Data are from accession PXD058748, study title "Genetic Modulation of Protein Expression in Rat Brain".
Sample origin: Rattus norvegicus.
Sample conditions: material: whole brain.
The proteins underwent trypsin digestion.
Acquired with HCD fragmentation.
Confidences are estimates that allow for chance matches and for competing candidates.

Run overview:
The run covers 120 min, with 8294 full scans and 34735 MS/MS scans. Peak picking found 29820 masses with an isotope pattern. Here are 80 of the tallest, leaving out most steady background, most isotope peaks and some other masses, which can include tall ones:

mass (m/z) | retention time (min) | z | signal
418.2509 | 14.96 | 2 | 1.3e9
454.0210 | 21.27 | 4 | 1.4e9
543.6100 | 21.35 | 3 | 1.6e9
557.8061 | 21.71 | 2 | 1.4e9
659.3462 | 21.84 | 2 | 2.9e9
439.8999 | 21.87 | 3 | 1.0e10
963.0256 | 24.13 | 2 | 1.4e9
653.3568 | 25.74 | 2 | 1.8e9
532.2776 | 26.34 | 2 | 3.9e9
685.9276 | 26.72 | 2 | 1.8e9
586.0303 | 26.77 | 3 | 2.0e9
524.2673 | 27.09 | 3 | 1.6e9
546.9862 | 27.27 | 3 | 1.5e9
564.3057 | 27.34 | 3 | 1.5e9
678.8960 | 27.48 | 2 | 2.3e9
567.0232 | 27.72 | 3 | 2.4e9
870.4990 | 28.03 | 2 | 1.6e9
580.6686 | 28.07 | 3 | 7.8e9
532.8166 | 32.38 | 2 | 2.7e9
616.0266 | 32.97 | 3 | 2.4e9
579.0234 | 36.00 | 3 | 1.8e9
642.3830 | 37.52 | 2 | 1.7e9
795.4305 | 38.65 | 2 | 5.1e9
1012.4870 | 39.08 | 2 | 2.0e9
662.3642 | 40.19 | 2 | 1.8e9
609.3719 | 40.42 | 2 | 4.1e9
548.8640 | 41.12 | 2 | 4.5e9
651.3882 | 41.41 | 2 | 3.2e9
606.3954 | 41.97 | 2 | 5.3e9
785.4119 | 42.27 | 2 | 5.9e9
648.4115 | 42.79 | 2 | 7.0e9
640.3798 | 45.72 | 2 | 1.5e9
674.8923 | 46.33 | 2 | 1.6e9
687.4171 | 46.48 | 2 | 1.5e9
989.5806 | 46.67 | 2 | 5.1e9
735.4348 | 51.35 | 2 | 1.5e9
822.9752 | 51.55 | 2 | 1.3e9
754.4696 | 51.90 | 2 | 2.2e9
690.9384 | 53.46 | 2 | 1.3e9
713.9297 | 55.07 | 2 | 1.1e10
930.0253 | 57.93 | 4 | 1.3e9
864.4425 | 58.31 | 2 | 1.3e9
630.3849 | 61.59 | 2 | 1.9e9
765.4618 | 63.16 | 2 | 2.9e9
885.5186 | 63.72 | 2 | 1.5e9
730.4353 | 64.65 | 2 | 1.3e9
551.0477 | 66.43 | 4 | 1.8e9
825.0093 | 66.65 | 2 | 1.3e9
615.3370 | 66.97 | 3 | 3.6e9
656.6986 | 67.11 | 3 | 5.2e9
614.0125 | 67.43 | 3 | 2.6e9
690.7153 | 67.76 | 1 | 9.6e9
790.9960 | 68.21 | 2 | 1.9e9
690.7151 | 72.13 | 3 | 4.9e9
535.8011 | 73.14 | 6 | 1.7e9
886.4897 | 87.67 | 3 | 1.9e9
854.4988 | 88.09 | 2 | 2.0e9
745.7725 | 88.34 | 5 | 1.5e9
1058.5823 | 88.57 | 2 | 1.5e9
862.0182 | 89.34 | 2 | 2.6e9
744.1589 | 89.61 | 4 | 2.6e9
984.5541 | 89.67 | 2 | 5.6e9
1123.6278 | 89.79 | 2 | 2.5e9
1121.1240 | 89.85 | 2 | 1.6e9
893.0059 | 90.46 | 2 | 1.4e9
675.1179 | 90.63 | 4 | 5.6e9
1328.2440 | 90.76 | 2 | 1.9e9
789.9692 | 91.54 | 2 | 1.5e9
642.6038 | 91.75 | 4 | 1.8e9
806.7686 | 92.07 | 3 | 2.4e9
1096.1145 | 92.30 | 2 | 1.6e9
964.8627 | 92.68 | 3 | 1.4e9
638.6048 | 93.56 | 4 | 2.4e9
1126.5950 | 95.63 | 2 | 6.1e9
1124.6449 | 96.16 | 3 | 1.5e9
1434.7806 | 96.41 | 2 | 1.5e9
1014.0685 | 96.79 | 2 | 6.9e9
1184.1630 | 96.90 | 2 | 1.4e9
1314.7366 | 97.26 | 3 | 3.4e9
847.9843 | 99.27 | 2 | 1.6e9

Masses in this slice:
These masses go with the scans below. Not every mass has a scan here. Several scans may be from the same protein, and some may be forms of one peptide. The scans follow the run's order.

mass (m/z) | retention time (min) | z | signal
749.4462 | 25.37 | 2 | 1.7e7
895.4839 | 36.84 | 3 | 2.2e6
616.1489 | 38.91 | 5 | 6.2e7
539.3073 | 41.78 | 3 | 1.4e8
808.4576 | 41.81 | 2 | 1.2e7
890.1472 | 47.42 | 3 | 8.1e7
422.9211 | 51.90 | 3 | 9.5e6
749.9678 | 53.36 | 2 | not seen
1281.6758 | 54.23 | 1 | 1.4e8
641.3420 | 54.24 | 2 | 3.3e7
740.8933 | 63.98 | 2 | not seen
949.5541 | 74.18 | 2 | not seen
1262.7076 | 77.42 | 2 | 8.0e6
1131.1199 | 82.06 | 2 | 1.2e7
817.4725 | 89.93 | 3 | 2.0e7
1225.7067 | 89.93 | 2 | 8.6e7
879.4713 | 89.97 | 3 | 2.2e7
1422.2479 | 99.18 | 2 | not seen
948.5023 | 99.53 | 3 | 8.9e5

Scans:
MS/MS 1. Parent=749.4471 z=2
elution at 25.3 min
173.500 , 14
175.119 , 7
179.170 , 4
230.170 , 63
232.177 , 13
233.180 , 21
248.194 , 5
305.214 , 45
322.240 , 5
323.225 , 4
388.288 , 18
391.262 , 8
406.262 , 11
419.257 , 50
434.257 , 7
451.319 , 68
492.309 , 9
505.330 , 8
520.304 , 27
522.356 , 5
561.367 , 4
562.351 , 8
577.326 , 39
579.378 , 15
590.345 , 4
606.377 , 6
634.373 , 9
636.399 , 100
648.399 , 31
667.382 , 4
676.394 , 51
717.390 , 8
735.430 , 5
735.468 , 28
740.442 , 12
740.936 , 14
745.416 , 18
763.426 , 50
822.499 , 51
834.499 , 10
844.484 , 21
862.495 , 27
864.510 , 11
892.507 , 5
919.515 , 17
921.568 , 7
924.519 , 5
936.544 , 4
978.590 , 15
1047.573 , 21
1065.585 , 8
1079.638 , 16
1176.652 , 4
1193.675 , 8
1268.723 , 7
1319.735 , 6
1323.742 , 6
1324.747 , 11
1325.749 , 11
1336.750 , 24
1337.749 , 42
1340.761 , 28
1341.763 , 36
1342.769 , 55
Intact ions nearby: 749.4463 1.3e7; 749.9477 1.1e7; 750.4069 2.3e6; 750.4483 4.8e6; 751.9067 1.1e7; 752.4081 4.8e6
Candidate: [+304.2071]-NTGVSVGQK[+304.2071]
Confidence in the match: 0.99
Close rivals: none close
Protein: Opioid-binding protein/cell adhesion molecule (Opcml, P32736)
Explained peaks: intact tag at 305.214; a1 at 391.262; b1 at 419.257; y1 at 451.319; a2 at 492.309; b2 at 520.304; y2-H2O at 561.367; y2-NH3 at 562.351; b3 at 577.326; y2 at 579.378; y3 at 636.399; a4 at 648.399; b4 at 676.394; a5 at 735.430; y4 at 735.468; precursor-H2O 2+ at 740.442; precursor-NH3 2+ at 740.936; b5-H2O at 745.416; b5 at 763.426; y5 at 822.499; a6 at 834.499; b6-H2O at 844.484; b6 at 862.495; b7 at 919.515; y6 at 921.568; y7 at 978.590; b8 at 1047.573; y8 at 1079.638

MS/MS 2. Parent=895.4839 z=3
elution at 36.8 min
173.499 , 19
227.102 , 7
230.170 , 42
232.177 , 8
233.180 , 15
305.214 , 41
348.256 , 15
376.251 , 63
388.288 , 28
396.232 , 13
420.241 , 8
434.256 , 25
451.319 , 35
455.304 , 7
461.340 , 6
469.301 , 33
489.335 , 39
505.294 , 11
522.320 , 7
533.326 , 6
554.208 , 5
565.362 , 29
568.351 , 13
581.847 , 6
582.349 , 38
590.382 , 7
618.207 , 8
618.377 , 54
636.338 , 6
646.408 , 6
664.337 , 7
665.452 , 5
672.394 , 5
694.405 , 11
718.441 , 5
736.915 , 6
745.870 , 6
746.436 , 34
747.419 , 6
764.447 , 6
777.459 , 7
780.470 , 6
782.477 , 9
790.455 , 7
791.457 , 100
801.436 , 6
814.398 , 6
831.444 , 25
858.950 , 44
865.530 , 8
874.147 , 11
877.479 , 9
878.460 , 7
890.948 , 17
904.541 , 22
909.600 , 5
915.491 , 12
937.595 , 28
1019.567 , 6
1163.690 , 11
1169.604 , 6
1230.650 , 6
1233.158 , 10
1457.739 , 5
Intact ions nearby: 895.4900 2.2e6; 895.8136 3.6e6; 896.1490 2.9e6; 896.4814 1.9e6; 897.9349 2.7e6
Candidate: [+304.2071]-EAK[+304.2071]PEPM[+15.9949]EEDLPENK[+304.2071]
Confidence in the match: 0.90
Close rivals: none close
Protein: Stress-induced-phosphoprotein 1 (Stip1, O35814)
Explained peaks: intact tag at 305.214; y4 2+ at 396.232; b1 at 434.256; y1 at 451.319; b3 2+ at 469.301; b2 at 505.294; y2 at 565.362; b5 2+ at 582.349; PM[+15.9949]EED internal at 618.207; y3 at 694.405; y4 at 791.457; precursor-CH4SO 3+ at 874.147; b10 2+ at 890.948; y5 at 904.541; a3 at 909.600; b3 at 937.595; y6 at 1019.567; b5 at 1163.690; y10-CH4SO at 1457.739

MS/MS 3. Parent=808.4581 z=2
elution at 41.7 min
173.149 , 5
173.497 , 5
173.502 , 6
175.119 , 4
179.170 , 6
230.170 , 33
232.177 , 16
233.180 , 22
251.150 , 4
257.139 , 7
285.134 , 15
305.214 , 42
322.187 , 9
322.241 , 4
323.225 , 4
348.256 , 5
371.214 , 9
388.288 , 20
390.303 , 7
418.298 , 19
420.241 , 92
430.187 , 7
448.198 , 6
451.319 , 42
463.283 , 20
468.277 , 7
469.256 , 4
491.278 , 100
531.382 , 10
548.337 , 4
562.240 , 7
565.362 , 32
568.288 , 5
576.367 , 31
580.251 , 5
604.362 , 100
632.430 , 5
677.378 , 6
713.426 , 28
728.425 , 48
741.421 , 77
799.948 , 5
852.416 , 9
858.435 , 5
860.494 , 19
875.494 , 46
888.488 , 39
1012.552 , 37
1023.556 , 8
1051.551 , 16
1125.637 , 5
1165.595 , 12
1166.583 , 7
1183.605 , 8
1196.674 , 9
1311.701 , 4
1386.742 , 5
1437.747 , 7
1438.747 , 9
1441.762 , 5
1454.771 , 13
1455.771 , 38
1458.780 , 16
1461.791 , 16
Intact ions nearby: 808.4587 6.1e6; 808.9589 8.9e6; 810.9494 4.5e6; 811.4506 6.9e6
Candidate: [+304.2071]-DAIHFYNK[+304.2071]
Confidence in the match: 0.99
Close rivals: none close
Protein: Stress-induced-phosphoprotein 1 (Stip1, O35814)
Explained peaks: IH internal at 251.150; HF-CO internal at 257.139; HF internal at 285.134; intact tag at 305.214; AIH internal at 322.187; b4 2+ at 371.214; b1 at 420.241; HFY internal at 448.198; y1 at 451.319; a2 at 463.283; AIHF internal at 469.256; b2 at 491.278; y2-NH3 at 548.337; HFYN internal at 562.240; y2 at 565.362; a3 at 576.367; b3 at 604.362; a4 at 713.426; y3 at 728.425; b4 at 741.421; precursor-NH3 2+ at 799.948; a5 at 860.494; y4 at 875.494; b5 at 888.488; y5 at 1012.552; a6 at 1023.556; b6 at 1051.551; y6 at 1125.637; b7 at 1165.595; y7 at 1196.674

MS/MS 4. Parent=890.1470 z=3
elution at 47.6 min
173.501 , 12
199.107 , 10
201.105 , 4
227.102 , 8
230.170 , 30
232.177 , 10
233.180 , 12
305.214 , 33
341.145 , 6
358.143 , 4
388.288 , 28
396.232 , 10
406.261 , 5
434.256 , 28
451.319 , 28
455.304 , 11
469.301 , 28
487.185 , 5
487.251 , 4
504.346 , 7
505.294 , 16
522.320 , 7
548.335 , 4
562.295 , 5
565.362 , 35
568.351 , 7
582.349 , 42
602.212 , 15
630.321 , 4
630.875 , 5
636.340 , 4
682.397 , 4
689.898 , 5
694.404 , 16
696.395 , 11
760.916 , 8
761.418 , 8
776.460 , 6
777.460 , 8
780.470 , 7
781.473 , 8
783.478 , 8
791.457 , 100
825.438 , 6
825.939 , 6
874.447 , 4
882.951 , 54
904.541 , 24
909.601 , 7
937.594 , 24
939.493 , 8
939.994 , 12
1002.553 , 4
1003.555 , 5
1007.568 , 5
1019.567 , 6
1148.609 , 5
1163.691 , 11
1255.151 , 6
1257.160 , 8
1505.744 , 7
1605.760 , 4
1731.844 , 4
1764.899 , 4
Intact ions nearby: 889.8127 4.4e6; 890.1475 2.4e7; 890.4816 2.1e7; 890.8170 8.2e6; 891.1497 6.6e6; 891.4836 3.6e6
Relative to scan 2, this peptide measures about 16.01 Da lighter. Shared peaks include that scan's b5 2+, y1, y2, y3, y4, y4 2+, y5 and y6. Shifted by that mass, divided by the ion's charge: scan 2's b10 2+ to 882.951.
Candidate: [+304.2071]-EAK[+304.2071]PEPMEEDLPENK[+304.2071]
Confidence in the match: 0.99
Close rivals: none close
Protein: Stress-induced-phosphoprotein 1 (Stip1, O35814)
Explained peaks: PE-CO internal at 199.107; PE internal at 227.102; intact tag at 305.214; PEN internal at 341.145; EPM internal at 358.143; y4 2+ at 396.232; a1 at 406.261; b1 at 434.256; y1 at 451.319; b3 2+ at 469.301; EPME internal at 487.185; AK[+304.2071] internal at 504.346; b2 at 505.294; y2-NH3 at 548.335; y2 at 565.362; b5 2+ at 582.349; PMEED internal at 602.212; y8-H2O 2+ at 630.321; b6 2+ at 630.875; y3 at 694.404; b7 2+ at 696.395; b8 2+ at 760.916; b8 2+ M+1 at 761.418; y4 at 791.457; b9 2+ at 825.438; b9 2+ M+1 at 825.939; b10 2+ at 882.951; y5 at 904.541; a3 at 909.601; b3 at 937.594; b11 2+ at 939.493; b11 2+ M+1 at 939.994; y6 at 1019.567; y7 at 1148.609; b5 at 1163.691; y10 at 1505.744; y12 at 1731.844; b10 at 1764.899

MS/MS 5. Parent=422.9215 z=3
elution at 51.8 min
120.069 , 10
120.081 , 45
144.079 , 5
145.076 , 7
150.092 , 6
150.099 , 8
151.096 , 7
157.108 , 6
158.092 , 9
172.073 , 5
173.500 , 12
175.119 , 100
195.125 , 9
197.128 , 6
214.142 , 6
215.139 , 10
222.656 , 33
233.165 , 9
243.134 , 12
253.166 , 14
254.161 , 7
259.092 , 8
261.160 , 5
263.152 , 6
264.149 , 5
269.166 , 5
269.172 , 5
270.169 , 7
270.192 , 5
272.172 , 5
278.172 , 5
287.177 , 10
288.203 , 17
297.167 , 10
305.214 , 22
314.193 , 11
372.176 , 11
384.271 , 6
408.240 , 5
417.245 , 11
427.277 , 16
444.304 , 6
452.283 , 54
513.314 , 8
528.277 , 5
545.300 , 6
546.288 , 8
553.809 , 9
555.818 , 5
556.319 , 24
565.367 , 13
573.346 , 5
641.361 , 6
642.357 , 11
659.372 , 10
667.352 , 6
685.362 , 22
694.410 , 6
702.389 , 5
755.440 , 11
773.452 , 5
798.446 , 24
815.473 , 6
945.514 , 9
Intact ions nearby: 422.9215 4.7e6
Candidate: [+304.2071]-FLEELRR
Confidence in the match: 0.98
Close rivals: none close
Protein: Coiled-coil domain containing 92B (Ccdc92b, A0A8I6AFF9)
Explained peaks: imm. F at 120.081; y1-H2O at 157.108; y1-NH3 at 158.092; y1 at 175.119; y3-NH3 2+ at 214.142; LE-CO internal at 215.139; y3 2+ at 222.656; LE internal at 243.134; EE internal at 259.092; LR internal at 270.192; y4-H2O 2+ at 278.172; y4 2+ at 287.177; intact tag at 305.214; y2-NH3 at 314.193; LEE internal at 372.176; y6 2+ at 408.240; precursor-NH3 3+ at 417.245; y3-NH3 at 427.277; y3 at 444.304; b1 at 452.283; EELR internal at 528.277; y4-NH3 at 556.319; b2 at 565.367; y4 at 573.346; y5-NH3 at 685.362; b3 at 694.410; y5 at 702.389; y6-NH3 at 798.446; y6 at 815.473

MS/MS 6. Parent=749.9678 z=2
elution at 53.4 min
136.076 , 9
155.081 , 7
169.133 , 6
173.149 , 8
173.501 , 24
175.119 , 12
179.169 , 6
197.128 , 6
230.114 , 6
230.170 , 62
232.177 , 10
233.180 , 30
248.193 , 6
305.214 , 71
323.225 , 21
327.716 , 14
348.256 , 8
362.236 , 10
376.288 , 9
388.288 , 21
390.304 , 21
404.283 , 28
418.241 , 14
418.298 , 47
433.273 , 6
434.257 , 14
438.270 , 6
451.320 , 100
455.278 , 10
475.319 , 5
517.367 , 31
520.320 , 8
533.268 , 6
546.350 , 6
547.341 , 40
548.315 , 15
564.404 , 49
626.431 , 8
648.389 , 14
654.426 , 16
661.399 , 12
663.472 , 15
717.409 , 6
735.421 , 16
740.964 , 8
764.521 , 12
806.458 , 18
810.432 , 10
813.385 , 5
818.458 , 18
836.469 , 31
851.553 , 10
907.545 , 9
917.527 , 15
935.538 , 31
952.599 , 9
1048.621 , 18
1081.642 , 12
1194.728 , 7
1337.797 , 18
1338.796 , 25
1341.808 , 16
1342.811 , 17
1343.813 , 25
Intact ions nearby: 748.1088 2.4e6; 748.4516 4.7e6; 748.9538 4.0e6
Candidate: [+304.2071]-LETSTVLK[+304.2071]
Confidence in the match: 0.99
Close rivals: none close
Protein: Collagen type XII alpha 1 chain (Col12a1, A0A0G2KAJ7)
Explained peaks: intact tag at 305.214; a1 at 390.304; b1 at 418.298; y1 at 451.320; b2 at 547.341; y2 at 564.404; b3 at 648.389; y3 at 663.472; b4-H2O at 717.409; b4 at 735.421; precursor-H2O 2+ at 740.964; y4 at 764.521; b5-H2O at 818.458; b5 at 836.469; y5 at 851.553; a6 at 907.545; b6-H2O at 917.527; b6 at 935.538; y6 at 952.599; b7 at 1048.621; y7 at 1081.642

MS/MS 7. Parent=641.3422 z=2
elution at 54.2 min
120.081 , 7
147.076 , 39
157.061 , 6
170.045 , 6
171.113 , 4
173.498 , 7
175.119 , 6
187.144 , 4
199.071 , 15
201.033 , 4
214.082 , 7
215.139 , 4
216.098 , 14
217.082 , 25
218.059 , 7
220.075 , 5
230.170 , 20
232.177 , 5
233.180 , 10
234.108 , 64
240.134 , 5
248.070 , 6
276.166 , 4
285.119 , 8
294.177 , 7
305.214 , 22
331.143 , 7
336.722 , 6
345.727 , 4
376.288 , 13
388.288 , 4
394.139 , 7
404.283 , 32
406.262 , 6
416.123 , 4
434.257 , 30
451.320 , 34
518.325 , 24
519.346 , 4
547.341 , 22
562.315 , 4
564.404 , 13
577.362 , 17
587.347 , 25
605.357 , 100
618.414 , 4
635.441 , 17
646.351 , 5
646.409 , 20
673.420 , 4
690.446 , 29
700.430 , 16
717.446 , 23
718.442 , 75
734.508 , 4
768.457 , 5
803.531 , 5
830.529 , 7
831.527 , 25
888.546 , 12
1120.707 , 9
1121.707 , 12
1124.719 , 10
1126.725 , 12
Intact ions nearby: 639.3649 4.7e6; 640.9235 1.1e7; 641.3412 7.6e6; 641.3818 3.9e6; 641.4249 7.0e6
Candidate: [+304.2071]-VNSILGC[+57.0215]SQ
Confidence in the match: 0.99
Close rivals: none close
Protein: Hemopexin (Hpx, P20059)
Explained peaks: y1 at 147.076; LG internal at 171.113; y2-H2O at 216.098; y2-NH3 at 217.082; GC[+57.0215] internal at 218.059; C[+57.0215]S-CO internal at 220.075; y2 at 234.108; C[+57.0215]S internal at 248.070; intact tag at 305.214; LGC[+57.0215] internal at 331.143; a1 at 376.288; y3 at 394.139; b1 at 404.283; b2 at 518.325; a3 at 577.362; b3-H2O at 587.347; b3 at 605.357; a4 at 690.446; b4-H2O at 700.430; b4 at 718.442; a5 at 803.531; b5 at 831.527; b6 at 888.546

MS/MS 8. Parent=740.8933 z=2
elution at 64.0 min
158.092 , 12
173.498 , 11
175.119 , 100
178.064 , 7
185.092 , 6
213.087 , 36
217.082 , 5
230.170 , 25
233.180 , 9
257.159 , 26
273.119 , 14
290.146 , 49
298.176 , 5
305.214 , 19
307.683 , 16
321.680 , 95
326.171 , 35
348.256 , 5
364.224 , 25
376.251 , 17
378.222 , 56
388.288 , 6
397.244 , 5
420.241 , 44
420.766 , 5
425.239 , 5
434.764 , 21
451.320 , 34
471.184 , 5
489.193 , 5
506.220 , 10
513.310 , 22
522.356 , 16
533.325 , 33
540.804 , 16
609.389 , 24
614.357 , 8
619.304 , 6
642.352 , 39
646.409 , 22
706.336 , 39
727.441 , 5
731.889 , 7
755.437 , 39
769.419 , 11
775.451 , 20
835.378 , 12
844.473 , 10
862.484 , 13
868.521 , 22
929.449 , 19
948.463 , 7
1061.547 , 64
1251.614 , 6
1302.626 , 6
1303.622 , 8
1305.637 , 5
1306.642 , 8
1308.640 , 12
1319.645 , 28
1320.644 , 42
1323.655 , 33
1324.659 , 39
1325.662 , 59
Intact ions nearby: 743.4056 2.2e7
Candidate: [+304.2071]-DLIESLSEDR
Confidence in the match: 0.99
Close rivals: none close
Protein: RB1-inducible coiled-coil protein 1 (Rb1cc1, D3ZHK4)
Explained peaks: y1-NH3 at 158.092; y1 at 175.119; y2-NH3 at 273.119; y2 at 290.146; intact tag at 305.214; b1 at 420.241; y4-NH3 at 489.193; y4 at 506.220; b2 at 533.325; y5 at 619.304; b3 at 646.409; y6 at 706.336; precursor-H2O 2+ at 731.889; b4 at 775.451; y7 at 835.378; b5-H2O at 844.473; b5 at 862.484; y8 at 948.463; y9 at 1061.547

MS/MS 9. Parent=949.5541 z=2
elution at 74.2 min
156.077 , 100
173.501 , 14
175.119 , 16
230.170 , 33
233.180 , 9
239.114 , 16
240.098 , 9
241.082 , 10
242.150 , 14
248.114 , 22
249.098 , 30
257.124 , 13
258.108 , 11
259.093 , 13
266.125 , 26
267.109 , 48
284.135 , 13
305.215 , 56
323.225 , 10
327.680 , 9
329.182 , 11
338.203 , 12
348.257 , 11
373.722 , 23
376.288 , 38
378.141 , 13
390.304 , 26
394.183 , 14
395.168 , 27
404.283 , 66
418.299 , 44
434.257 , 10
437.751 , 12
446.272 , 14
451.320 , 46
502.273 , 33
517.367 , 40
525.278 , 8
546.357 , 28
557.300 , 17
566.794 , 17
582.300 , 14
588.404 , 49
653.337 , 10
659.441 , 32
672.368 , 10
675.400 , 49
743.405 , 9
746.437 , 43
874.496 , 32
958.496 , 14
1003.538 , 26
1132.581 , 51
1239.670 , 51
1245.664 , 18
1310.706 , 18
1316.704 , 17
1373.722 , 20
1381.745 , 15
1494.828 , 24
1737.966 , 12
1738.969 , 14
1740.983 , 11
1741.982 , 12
Candidate: [+304.2071]-VLAAPAISQAPEALSR
Confidence in the match: 0.99
Close rivals: none close
Protein: Immunoglobulin superfamily, DCC subclass, member 4 (Igdcc4, A0ABK0LS12)
Explained peaks: y1 at 175.119; intact tag at 305.215; ISQ internal at 329.182; a1 at 376.288; b1 at 404.283; y4 at 446.272; b2 at 517.367; y5-H2O at 557.300; b3 at 588.404; b4 at 659.441; y6 at 672.368; y7 at 743.405; y9 at 958.496; y12 at 1239.670; y13 at 1310.706; y14 at 1381.745; y15 at 1494.828

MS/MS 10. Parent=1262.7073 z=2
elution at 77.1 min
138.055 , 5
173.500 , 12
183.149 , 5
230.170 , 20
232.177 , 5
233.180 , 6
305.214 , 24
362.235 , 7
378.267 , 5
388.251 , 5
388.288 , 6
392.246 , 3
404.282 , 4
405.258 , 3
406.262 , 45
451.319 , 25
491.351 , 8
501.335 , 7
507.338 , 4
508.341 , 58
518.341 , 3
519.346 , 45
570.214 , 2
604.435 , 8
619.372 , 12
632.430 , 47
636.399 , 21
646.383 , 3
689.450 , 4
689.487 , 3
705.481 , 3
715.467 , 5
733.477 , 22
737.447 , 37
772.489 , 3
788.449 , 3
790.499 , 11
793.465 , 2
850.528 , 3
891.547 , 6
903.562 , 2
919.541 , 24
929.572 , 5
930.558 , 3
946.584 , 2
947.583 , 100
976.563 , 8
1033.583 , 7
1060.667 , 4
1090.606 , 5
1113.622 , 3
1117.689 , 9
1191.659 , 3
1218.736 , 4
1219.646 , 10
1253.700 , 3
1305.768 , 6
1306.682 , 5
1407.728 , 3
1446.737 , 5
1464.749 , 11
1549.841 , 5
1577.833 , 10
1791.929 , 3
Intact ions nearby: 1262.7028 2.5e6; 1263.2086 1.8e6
Candidate: [+304.2071]-TLLTGEGGGESTGLPLTQGK[+304.2071]
Confidence in the match: 0.99
Close rivals: none close
Protein: Myosin phosphatase Rho interacting protein (Mprip, A0A0G2JUR5)
Explained peaks: intact tag at 305.214; a1 at 378.267; b1 at 406.262; y1 at 451.319; a2 at 491.351; b2-H2O at 501.335; y2 at 508.341; b2 at 519.346; a3 at 604.435; y3-NH3 at 619.372; b3 at 632.430; y3 at 636.399; a4 at 705.481; b4-H2O at 715.467; b4 at 733.477; y4 at 737.447; b5-H2O at 772.489; b5 at 790.499; y5 at 850.528; a6 at 891.547; b6 at 919.541; y6-H2O at 929.572; y6-NH3 at 930.558; y6 at 947.583; b7 at 976.563; b8 at 1033.583; y7 at 1060.667; b9 at 1090.606; y8 at 1117.689; a10 at 1191.659; y9 at 1218.736; b10 at 1219.646; precursor-H2O 2+ at 1253.700; y10 at 1305.768; b11 at 1306.682; b12 at 1407.728; b13-H2O at 1446.737; b13 at 1464.749; a14 at 1549.841; b14 at 1577.833; y16 at 1791.929

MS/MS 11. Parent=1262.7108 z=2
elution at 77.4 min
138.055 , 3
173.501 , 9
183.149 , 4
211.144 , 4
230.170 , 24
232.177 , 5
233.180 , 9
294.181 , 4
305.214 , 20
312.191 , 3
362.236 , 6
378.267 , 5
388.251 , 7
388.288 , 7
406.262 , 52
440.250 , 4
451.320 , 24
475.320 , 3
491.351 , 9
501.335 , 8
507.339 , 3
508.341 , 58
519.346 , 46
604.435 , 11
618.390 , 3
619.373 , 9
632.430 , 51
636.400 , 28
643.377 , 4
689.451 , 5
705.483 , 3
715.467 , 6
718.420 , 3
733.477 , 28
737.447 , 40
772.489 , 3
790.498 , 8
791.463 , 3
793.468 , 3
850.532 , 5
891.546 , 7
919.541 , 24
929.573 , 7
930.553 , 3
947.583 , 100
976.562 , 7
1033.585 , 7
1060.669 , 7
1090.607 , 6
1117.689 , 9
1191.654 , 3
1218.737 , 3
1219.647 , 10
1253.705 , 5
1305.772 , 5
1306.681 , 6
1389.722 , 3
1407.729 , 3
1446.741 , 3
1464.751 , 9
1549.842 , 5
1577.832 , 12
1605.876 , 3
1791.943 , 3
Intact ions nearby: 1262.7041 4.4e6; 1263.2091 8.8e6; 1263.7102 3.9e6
Same precursor as scan 10 and at about the same time. The peaks in common include that scan's y4, y5, y6, y7, y8, y9, y10 and y16.
Candidate: [+304.2071]-TLLTGEGGGESTGLPLTQGK[+304.2071]
Confidence in the match: 0.99
Close rivals: none close
Protein: Myosin phosphatase Rho interacting protein (Mprip, A0A0G2JUR5)
Explained peaks: LP-CO internal at 183.149; LP internal at 211.144; PLT-H2O internal at 294.181; intact tag at 305.214; PLT internal at 312.191; a1 at 378.267; b1 at 406.262; PLTQ internal at 440.250; y1 at 451.320; a2 at 491.351; b2-H2O at 501.335; y2 at 508.341; b2 at 519.346; a3 at 604.435; y3-H2O at 618.390; y3-NH3 at 619.373; b3 at 632.430; y3 at 636.400; a4 at 705.483; b4-H2O at 715.467; b4 at 733.477; y4 at 737.447; b5-H2O at 772.489; b5 at 790.498; y5 at 850.532; a6 at 891.546; b6 at 919.541; y6-H2O at 929.573; y6-NH3 at 930.553; y6 at 947.583; b7 at 976.562; b8 at 1033.585; y7 at 1060.669; b9 at 1090.607; y8 at 1117.689; a10 at 1191.654; y9 at 1218.737; b10 at 1219.647; precursor-H2O 2+ at 1253.705; y10 at 1305.772; b11 at 1306.681; b12-H2O at 1389.722; b12 at 1407.729; b13-H2O at 1446.741; b13 at 1464.751; a14 at 1549.842; b14 at 1577.832; y14 at 1605.876; y16 at 1791.943

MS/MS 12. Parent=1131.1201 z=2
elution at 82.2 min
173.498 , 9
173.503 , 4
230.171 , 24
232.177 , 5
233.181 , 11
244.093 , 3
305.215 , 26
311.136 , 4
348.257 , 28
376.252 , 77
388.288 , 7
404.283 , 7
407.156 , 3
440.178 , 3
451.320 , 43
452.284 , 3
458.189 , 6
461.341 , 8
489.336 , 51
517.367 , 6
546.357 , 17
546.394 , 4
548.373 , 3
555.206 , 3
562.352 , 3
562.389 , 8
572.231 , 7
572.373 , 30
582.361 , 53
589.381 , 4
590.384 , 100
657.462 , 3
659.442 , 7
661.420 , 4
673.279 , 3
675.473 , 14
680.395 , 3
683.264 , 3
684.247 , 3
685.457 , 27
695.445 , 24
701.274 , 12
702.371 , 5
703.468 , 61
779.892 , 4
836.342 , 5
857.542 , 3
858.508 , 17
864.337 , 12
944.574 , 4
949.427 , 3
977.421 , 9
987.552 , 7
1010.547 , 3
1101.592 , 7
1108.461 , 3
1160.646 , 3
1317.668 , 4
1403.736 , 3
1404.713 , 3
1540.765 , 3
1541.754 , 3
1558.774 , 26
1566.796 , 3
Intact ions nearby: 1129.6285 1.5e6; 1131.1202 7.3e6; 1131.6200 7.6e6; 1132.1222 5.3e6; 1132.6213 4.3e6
Candidate: [+304.2071]-ALTLPGSSENEYIMK[+304.2071]
Confidence in the match: 0.99
Close rivals: none close
Protein: Exportin-2 (Cse1l, A0ABK0L107)
Explained peaks: EN internal at 244.093; intact tag at 305.215; a1 at 348.257; b1 at 376.252; NEY internal at 407.156; y1 at 451.320; PGSSE internal at 458.189; a2 at 461.341; b2 at 489.336; a3 at 562.389; PGSSEN internal at 572.231; b3-H2O at 572.373; y2 at 582.361; b3 at 590.384; a4 at 675.473; b4-H2O at 685.457; y3 at 695.445; b4 at 703.468; y11 2+ at 779.892; b6 at 857.542; y4 at 858.508; b7 at 944.574; y5 at 987.552; y6 at 1101.592; b9 at 1160.646; y8 at 1317.668; b11 at 1403.736; y9 at 1404.713; y11-H2O at 1540.765; y11-NH3 at 1541.754; y11 at 1558.774; b12 at 1566.796

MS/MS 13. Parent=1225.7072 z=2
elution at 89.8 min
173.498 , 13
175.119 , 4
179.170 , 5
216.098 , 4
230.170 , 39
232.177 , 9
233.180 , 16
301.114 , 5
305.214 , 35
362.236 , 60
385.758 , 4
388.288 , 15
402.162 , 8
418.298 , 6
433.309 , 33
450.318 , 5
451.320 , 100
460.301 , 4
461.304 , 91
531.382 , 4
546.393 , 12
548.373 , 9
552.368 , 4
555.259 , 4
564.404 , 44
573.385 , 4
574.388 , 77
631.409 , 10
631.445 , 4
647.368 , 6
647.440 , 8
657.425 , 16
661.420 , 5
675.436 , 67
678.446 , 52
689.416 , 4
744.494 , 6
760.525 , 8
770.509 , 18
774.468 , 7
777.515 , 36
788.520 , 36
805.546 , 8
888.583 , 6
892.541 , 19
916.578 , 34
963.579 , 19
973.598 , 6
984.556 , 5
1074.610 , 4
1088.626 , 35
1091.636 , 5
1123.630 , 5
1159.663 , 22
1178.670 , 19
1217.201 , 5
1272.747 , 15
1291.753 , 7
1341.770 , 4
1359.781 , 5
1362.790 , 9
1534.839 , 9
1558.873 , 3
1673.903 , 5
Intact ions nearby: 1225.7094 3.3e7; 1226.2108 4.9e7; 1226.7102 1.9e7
Candidate: [+304.2071]-GVLTLQGDALSQADVNLK[+304.2071]
Confidence in the match: 0.99
Close rivals: none close
Protein: Protein rogdi homolog (Rogdi, Q4V7D2)
Explained peaks: SQ internal at 216.098; QGD internal at 301.114; intact tag at 305.214; b1 at 362.236; SQAD internal at 402.162; a2 at 433.309; y1 at 451.320; b2 at 461.304; a3 at 546.393; y2 at 564.404; b3 at 574.388; a4 at 647.440; b4-H2O at 657.425; y3-NH3 at 661.420; b4 at 675.436; y3 at 678.446; a5 at 760.525; b5-H2O at 770.509; y4 at 777.515; b5 at 788.520; a6 at 888.583; y5 at 892.541; b6 at 916.578; y6 at 963.579; b7 at 973.598; y7-NH3 at 1074.610; b8 at 1088.626; y7 at 1091.636; b9 at 1159.663; y8 at 1178.670; precursor-NH3 2+ at 1217.201; b10 at 1272.747; y9 at 1291.753; b11-H2O at 1341.770; b11 at 1359.781; y10 at 1362.790; y12 at 1534.839; b13 at 1558.873; b14 at 1673.903

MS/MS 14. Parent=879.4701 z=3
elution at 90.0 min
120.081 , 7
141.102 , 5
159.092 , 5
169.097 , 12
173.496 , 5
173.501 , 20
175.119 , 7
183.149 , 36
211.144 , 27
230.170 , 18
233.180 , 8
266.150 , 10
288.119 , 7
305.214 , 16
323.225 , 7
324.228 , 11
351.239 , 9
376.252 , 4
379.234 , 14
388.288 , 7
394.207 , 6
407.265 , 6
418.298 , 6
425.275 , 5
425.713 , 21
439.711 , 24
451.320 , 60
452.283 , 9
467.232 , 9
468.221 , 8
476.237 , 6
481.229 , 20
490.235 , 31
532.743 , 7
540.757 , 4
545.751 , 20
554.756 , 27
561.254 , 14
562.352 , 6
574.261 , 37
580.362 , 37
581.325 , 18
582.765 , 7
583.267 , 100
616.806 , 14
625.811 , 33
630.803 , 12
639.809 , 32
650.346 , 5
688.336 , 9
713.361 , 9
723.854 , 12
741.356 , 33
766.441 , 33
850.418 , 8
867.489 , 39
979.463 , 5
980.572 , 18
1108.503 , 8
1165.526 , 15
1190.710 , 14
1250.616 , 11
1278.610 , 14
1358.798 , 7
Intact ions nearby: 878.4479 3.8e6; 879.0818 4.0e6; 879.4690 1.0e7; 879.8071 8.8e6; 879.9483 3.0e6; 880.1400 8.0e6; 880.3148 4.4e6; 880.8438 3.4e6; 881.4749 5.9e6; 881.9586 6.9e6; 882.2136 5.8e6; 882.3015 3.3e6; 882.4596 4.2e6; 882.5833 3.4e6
Candidate: [+304.2071]-FEC[+57.0215]HTEGLPAPIITWEK[+304.2071]
Confidence in the match: 0.99
Close rivals: none close
Protein: Immunoglobulin superfamily, DCC subclass, member 4 (Igdcc4, A0ABK0LS12)
Explained peaks: imm. F at 120.081; PA-CO internal at 141.102; imm. W at 159.092; PA internal at 169.097; LP-CO internal at 183.149; LP internal at 211.144; PAP internal at 266.150; TEG internal at 288.119; intact tag at 305.214; PII internal at 324.228; LPAP internal at 379.234; PIIT internal at 425.275; b4 2+ at 439.711; y1 at 451.320; b1 at 452.283; b5-H2O 2+ at 481.229; b5 2+ at 490.235; b6-H2O 2+ at 545.751; b6 2+ at 554.756; y2-H2O at 562.352; b7-H2O 2+ at 574.261; y2 at 580.362; b2 at 581.325; b7 2+ at 583.267; b8-H2O 2+ at 630.803; b8 2+ at 639.809; b9 2+ at 688.336; a3 at 713.361; b10 2+ at 723.854; b3 at 741.356; y3 at 766.441; y4 at 867.489; b5 at 979.463; y5 at 980.572; b6 at 1108.503; b7 at 1165.526; y7 at 1190.710; a8 at 1250.616; b8 at 1278.610; y9 at 1358.798

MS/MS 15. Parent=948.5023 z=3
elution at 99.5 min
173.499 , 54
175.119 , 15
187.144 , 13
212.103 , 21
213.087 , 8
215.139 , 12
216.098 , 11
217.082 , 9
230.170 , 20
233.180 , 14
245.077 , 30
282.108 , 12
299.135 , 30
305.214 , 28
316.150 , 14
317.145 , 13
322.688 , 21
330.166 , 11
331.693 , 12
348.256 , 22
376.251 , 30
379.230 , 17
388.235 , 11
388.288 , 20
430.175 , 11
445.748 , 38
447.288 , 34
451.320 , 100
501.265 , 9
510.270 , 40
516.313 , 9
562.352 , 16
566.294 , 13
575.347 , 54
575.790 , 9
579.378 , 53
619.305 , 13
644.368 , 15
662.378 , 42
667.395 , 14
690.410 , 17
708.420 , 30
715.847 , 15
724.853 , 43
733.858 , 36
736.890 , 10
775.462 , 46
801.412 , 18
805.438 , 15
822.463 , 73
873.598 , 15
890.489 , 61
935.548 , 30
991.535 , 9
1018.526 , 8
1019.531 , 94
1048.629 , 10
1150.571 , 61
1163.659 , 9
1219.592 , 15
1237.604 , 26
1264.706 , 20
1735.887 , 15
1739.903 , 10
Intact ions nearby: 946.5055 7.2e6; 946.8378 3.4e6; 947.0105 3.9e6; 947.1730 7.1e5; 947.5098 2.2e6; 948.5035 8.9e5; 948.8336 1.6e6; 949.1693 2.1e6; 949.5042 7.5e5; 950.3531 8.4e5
Candidate: [+304.2071]-AAQSLDEMSQTITDLLNEQK[+304.2071]
Confidence in the match: 0.99
Close rivals: none close
Protein: RB1-inducible coiled-coil protein 1 (Rb1cc1, D3ZHK4)
Explained peaks: TI-CO internal at 187.144; TI internal at 215.139; QS internal at 216.098; TD internal at 217.082; DE internal at 245.077; SQT-H2O internal at 299.135; intact tag at 305.214; SLD internal at 316.150; SQT internal at 317.145; ITD internal at 330.166; a1 at 348.256; b1 at 376.251; b2 at 447.288; y1 at 451.320; y2-NH3 at 562.352; b3 at 575.347; y2 at 579.378; b4-H2O at 644.368; b4 at 662.378; y3-H2O at 690.410; y3 at 708.420; b5 at 775.462; y4-NH3 at 805.438; y4 at 822.463; b6 at 890.489; y5 at 935.548; a7 at 991.535; b7 at 1019.531; y6 at 1048.629; b8 at 1150.571; y7 at 1163.659; b9-H2O at 1219.592; b9 at 1237.604; y8 at 1264.706

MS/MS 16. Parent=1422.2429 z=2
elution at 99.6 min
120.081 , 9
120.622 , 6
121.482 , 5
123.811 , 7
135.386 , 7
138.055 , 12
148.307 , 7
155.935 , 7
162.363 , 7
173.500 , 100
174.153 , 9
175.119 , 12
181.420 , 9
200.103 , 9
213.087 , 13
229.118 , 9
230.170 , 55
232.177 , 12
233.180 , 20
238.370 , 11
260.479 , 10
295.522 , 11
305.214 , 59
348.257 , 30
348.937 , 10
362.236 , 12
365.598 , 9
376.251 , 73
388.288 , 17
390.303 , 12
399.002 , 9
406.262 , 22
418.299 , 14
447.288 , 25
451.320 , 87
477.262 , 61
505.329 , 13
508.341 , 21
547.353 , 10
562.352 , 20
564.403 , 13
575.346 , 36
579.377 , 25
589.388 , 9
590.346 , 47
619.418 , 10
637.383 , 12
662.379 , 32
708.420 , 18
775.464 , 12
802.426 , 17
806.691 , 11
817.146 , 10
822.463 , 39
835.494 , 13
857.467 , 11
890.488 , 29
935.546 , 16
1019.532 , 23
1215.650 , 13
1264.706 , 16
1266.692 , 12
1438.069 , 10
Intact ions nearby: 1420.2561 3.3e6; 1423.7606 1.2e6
Same neutral mass as scan 15, in a different charge state and at about the same time. Shared peaks include scan 15's b6, b7, y1, y2, y3, y4, y5 and y8.
Candidate: [+304.2071]-AAQSLDEMSQTITDLLNEQK[+304.2071]
Confidence in the match: 0.99
Close rivals: none close
Protein: RB1-inducible coiled-coil protein 1 (Rb1cc1, D3ZHK4)
Explained peaks: intact tag at 305.214; a1 at 348.257; b1 at 376.251; b2 at 447.288; y1 at 451.320; a3 at 547.353; y2-NH3 at 562.352; b3 at 575.346; y2 at 579.377; b4 at 662.379; y3 at 708.420; b5 at 775.464; y4 at 822.463; b6 at 890.488; y5 at 935.546; b7 at 1019.532; y8 at 1264.706

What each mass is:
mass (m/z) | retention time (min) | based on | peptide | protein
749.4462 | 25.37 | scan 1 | [+304.2071]-NTGVSVGQK[+304.2071] | Opcml
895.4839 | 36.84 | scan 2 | [+304.2071]-EAK[+304.2071]PEPM[+15.9949]EEDLPENK[+304.2071] | Stip1
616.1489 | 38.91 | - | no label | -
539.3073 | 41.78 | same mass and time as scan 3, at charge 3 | [+304.2071]-DAIHFYNK[+304.2071] | Stip1
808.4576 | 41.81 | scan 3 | [+304.2071]-DAIHFYNK[+304.2071] | Stip1
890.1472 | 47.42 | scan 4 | [+304.2071]-EAK[+304.2071]PEPMEEDLPENK[+304.2071] | Stip1
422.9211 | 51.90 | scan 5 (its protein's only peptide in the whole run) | [+304.2071]-FLEELRR | Ccdc92b (rests on one peptide)
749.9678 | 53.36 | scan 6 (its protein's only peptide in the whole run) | [+304.2071]-LETSTVLK[+304.2071] | Col12a1 (rests on one peptide)
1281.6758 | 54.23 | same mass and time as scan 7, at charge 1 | [+304.2071]-VNSILGC[+57.0215]SQ | Hpx
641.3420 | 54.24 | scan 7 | [+304.2071]-VNSILGC[+57.0215]SQ | Hpx
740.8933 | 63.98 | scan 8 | [+304.2071]-DLIESLSEDR | Rb1cc1
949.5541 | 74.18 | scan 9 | [+304.2071]-VLAAPAISQAPEALSR | Igdcc4
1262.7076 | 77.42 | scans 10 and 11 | [+304.2071]-TLLTGEGGGESTGLPLTQGK[+304.2071] | Mprip
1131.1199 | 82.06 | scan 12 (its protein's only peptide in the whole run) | [+304.2071]-ALTLPGSSENEYIMK[+304.2071] | Cse1l (rests on one peptide)
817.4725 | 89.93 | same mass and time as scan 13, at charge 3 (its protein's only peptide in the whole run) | [+304.2071]-GVLTLQGDALSQADVNLK[+304.2071] | Rogdi (rests on one peptide)
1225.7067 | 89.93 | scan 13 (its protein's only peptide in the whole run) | [+304.2071]-GVLTLQGDALSQADVNLK[+304.2071] | Rogdi (rests on one peptide)
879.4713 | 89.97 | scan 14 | [+304.2071]-FEC[+57.0215]HTEGLPAPIITWEK[+304.2071] | Igdcc4
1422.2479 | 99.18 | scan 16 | [+304.2071]-AAQSLDEMSQTITDLLNEQK[+304.2071] | Rb1cc1
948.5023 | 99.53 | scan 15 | [+304.2071]-AAQSLDEMSQTITDLLNEQK[+304.2071] | Rb1cc1

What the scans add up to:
- Scans 2, 3 and 4: 2 peptides of Stress-induced-phosphoprotein 1 (Stip1, O35814). These scans cover residues 208-222 and 318-325 of its 543 residues.
- Scans 8, 15 and 16: 2 peptides of RB1-inducible coiled-coil protein 1 (Rb1cc1, D3ZHK4). These scans cover residues 620-639 and 1362-1371 of its 1588 residues.
- Scans 9 and 14: 2 peptides of Immunoglobulin superfamily, DCC subclass, member 4 (Igdcc4, A0ABK0LS12). These scans cover residues 254-270 and 423-438 of its 1345 residues.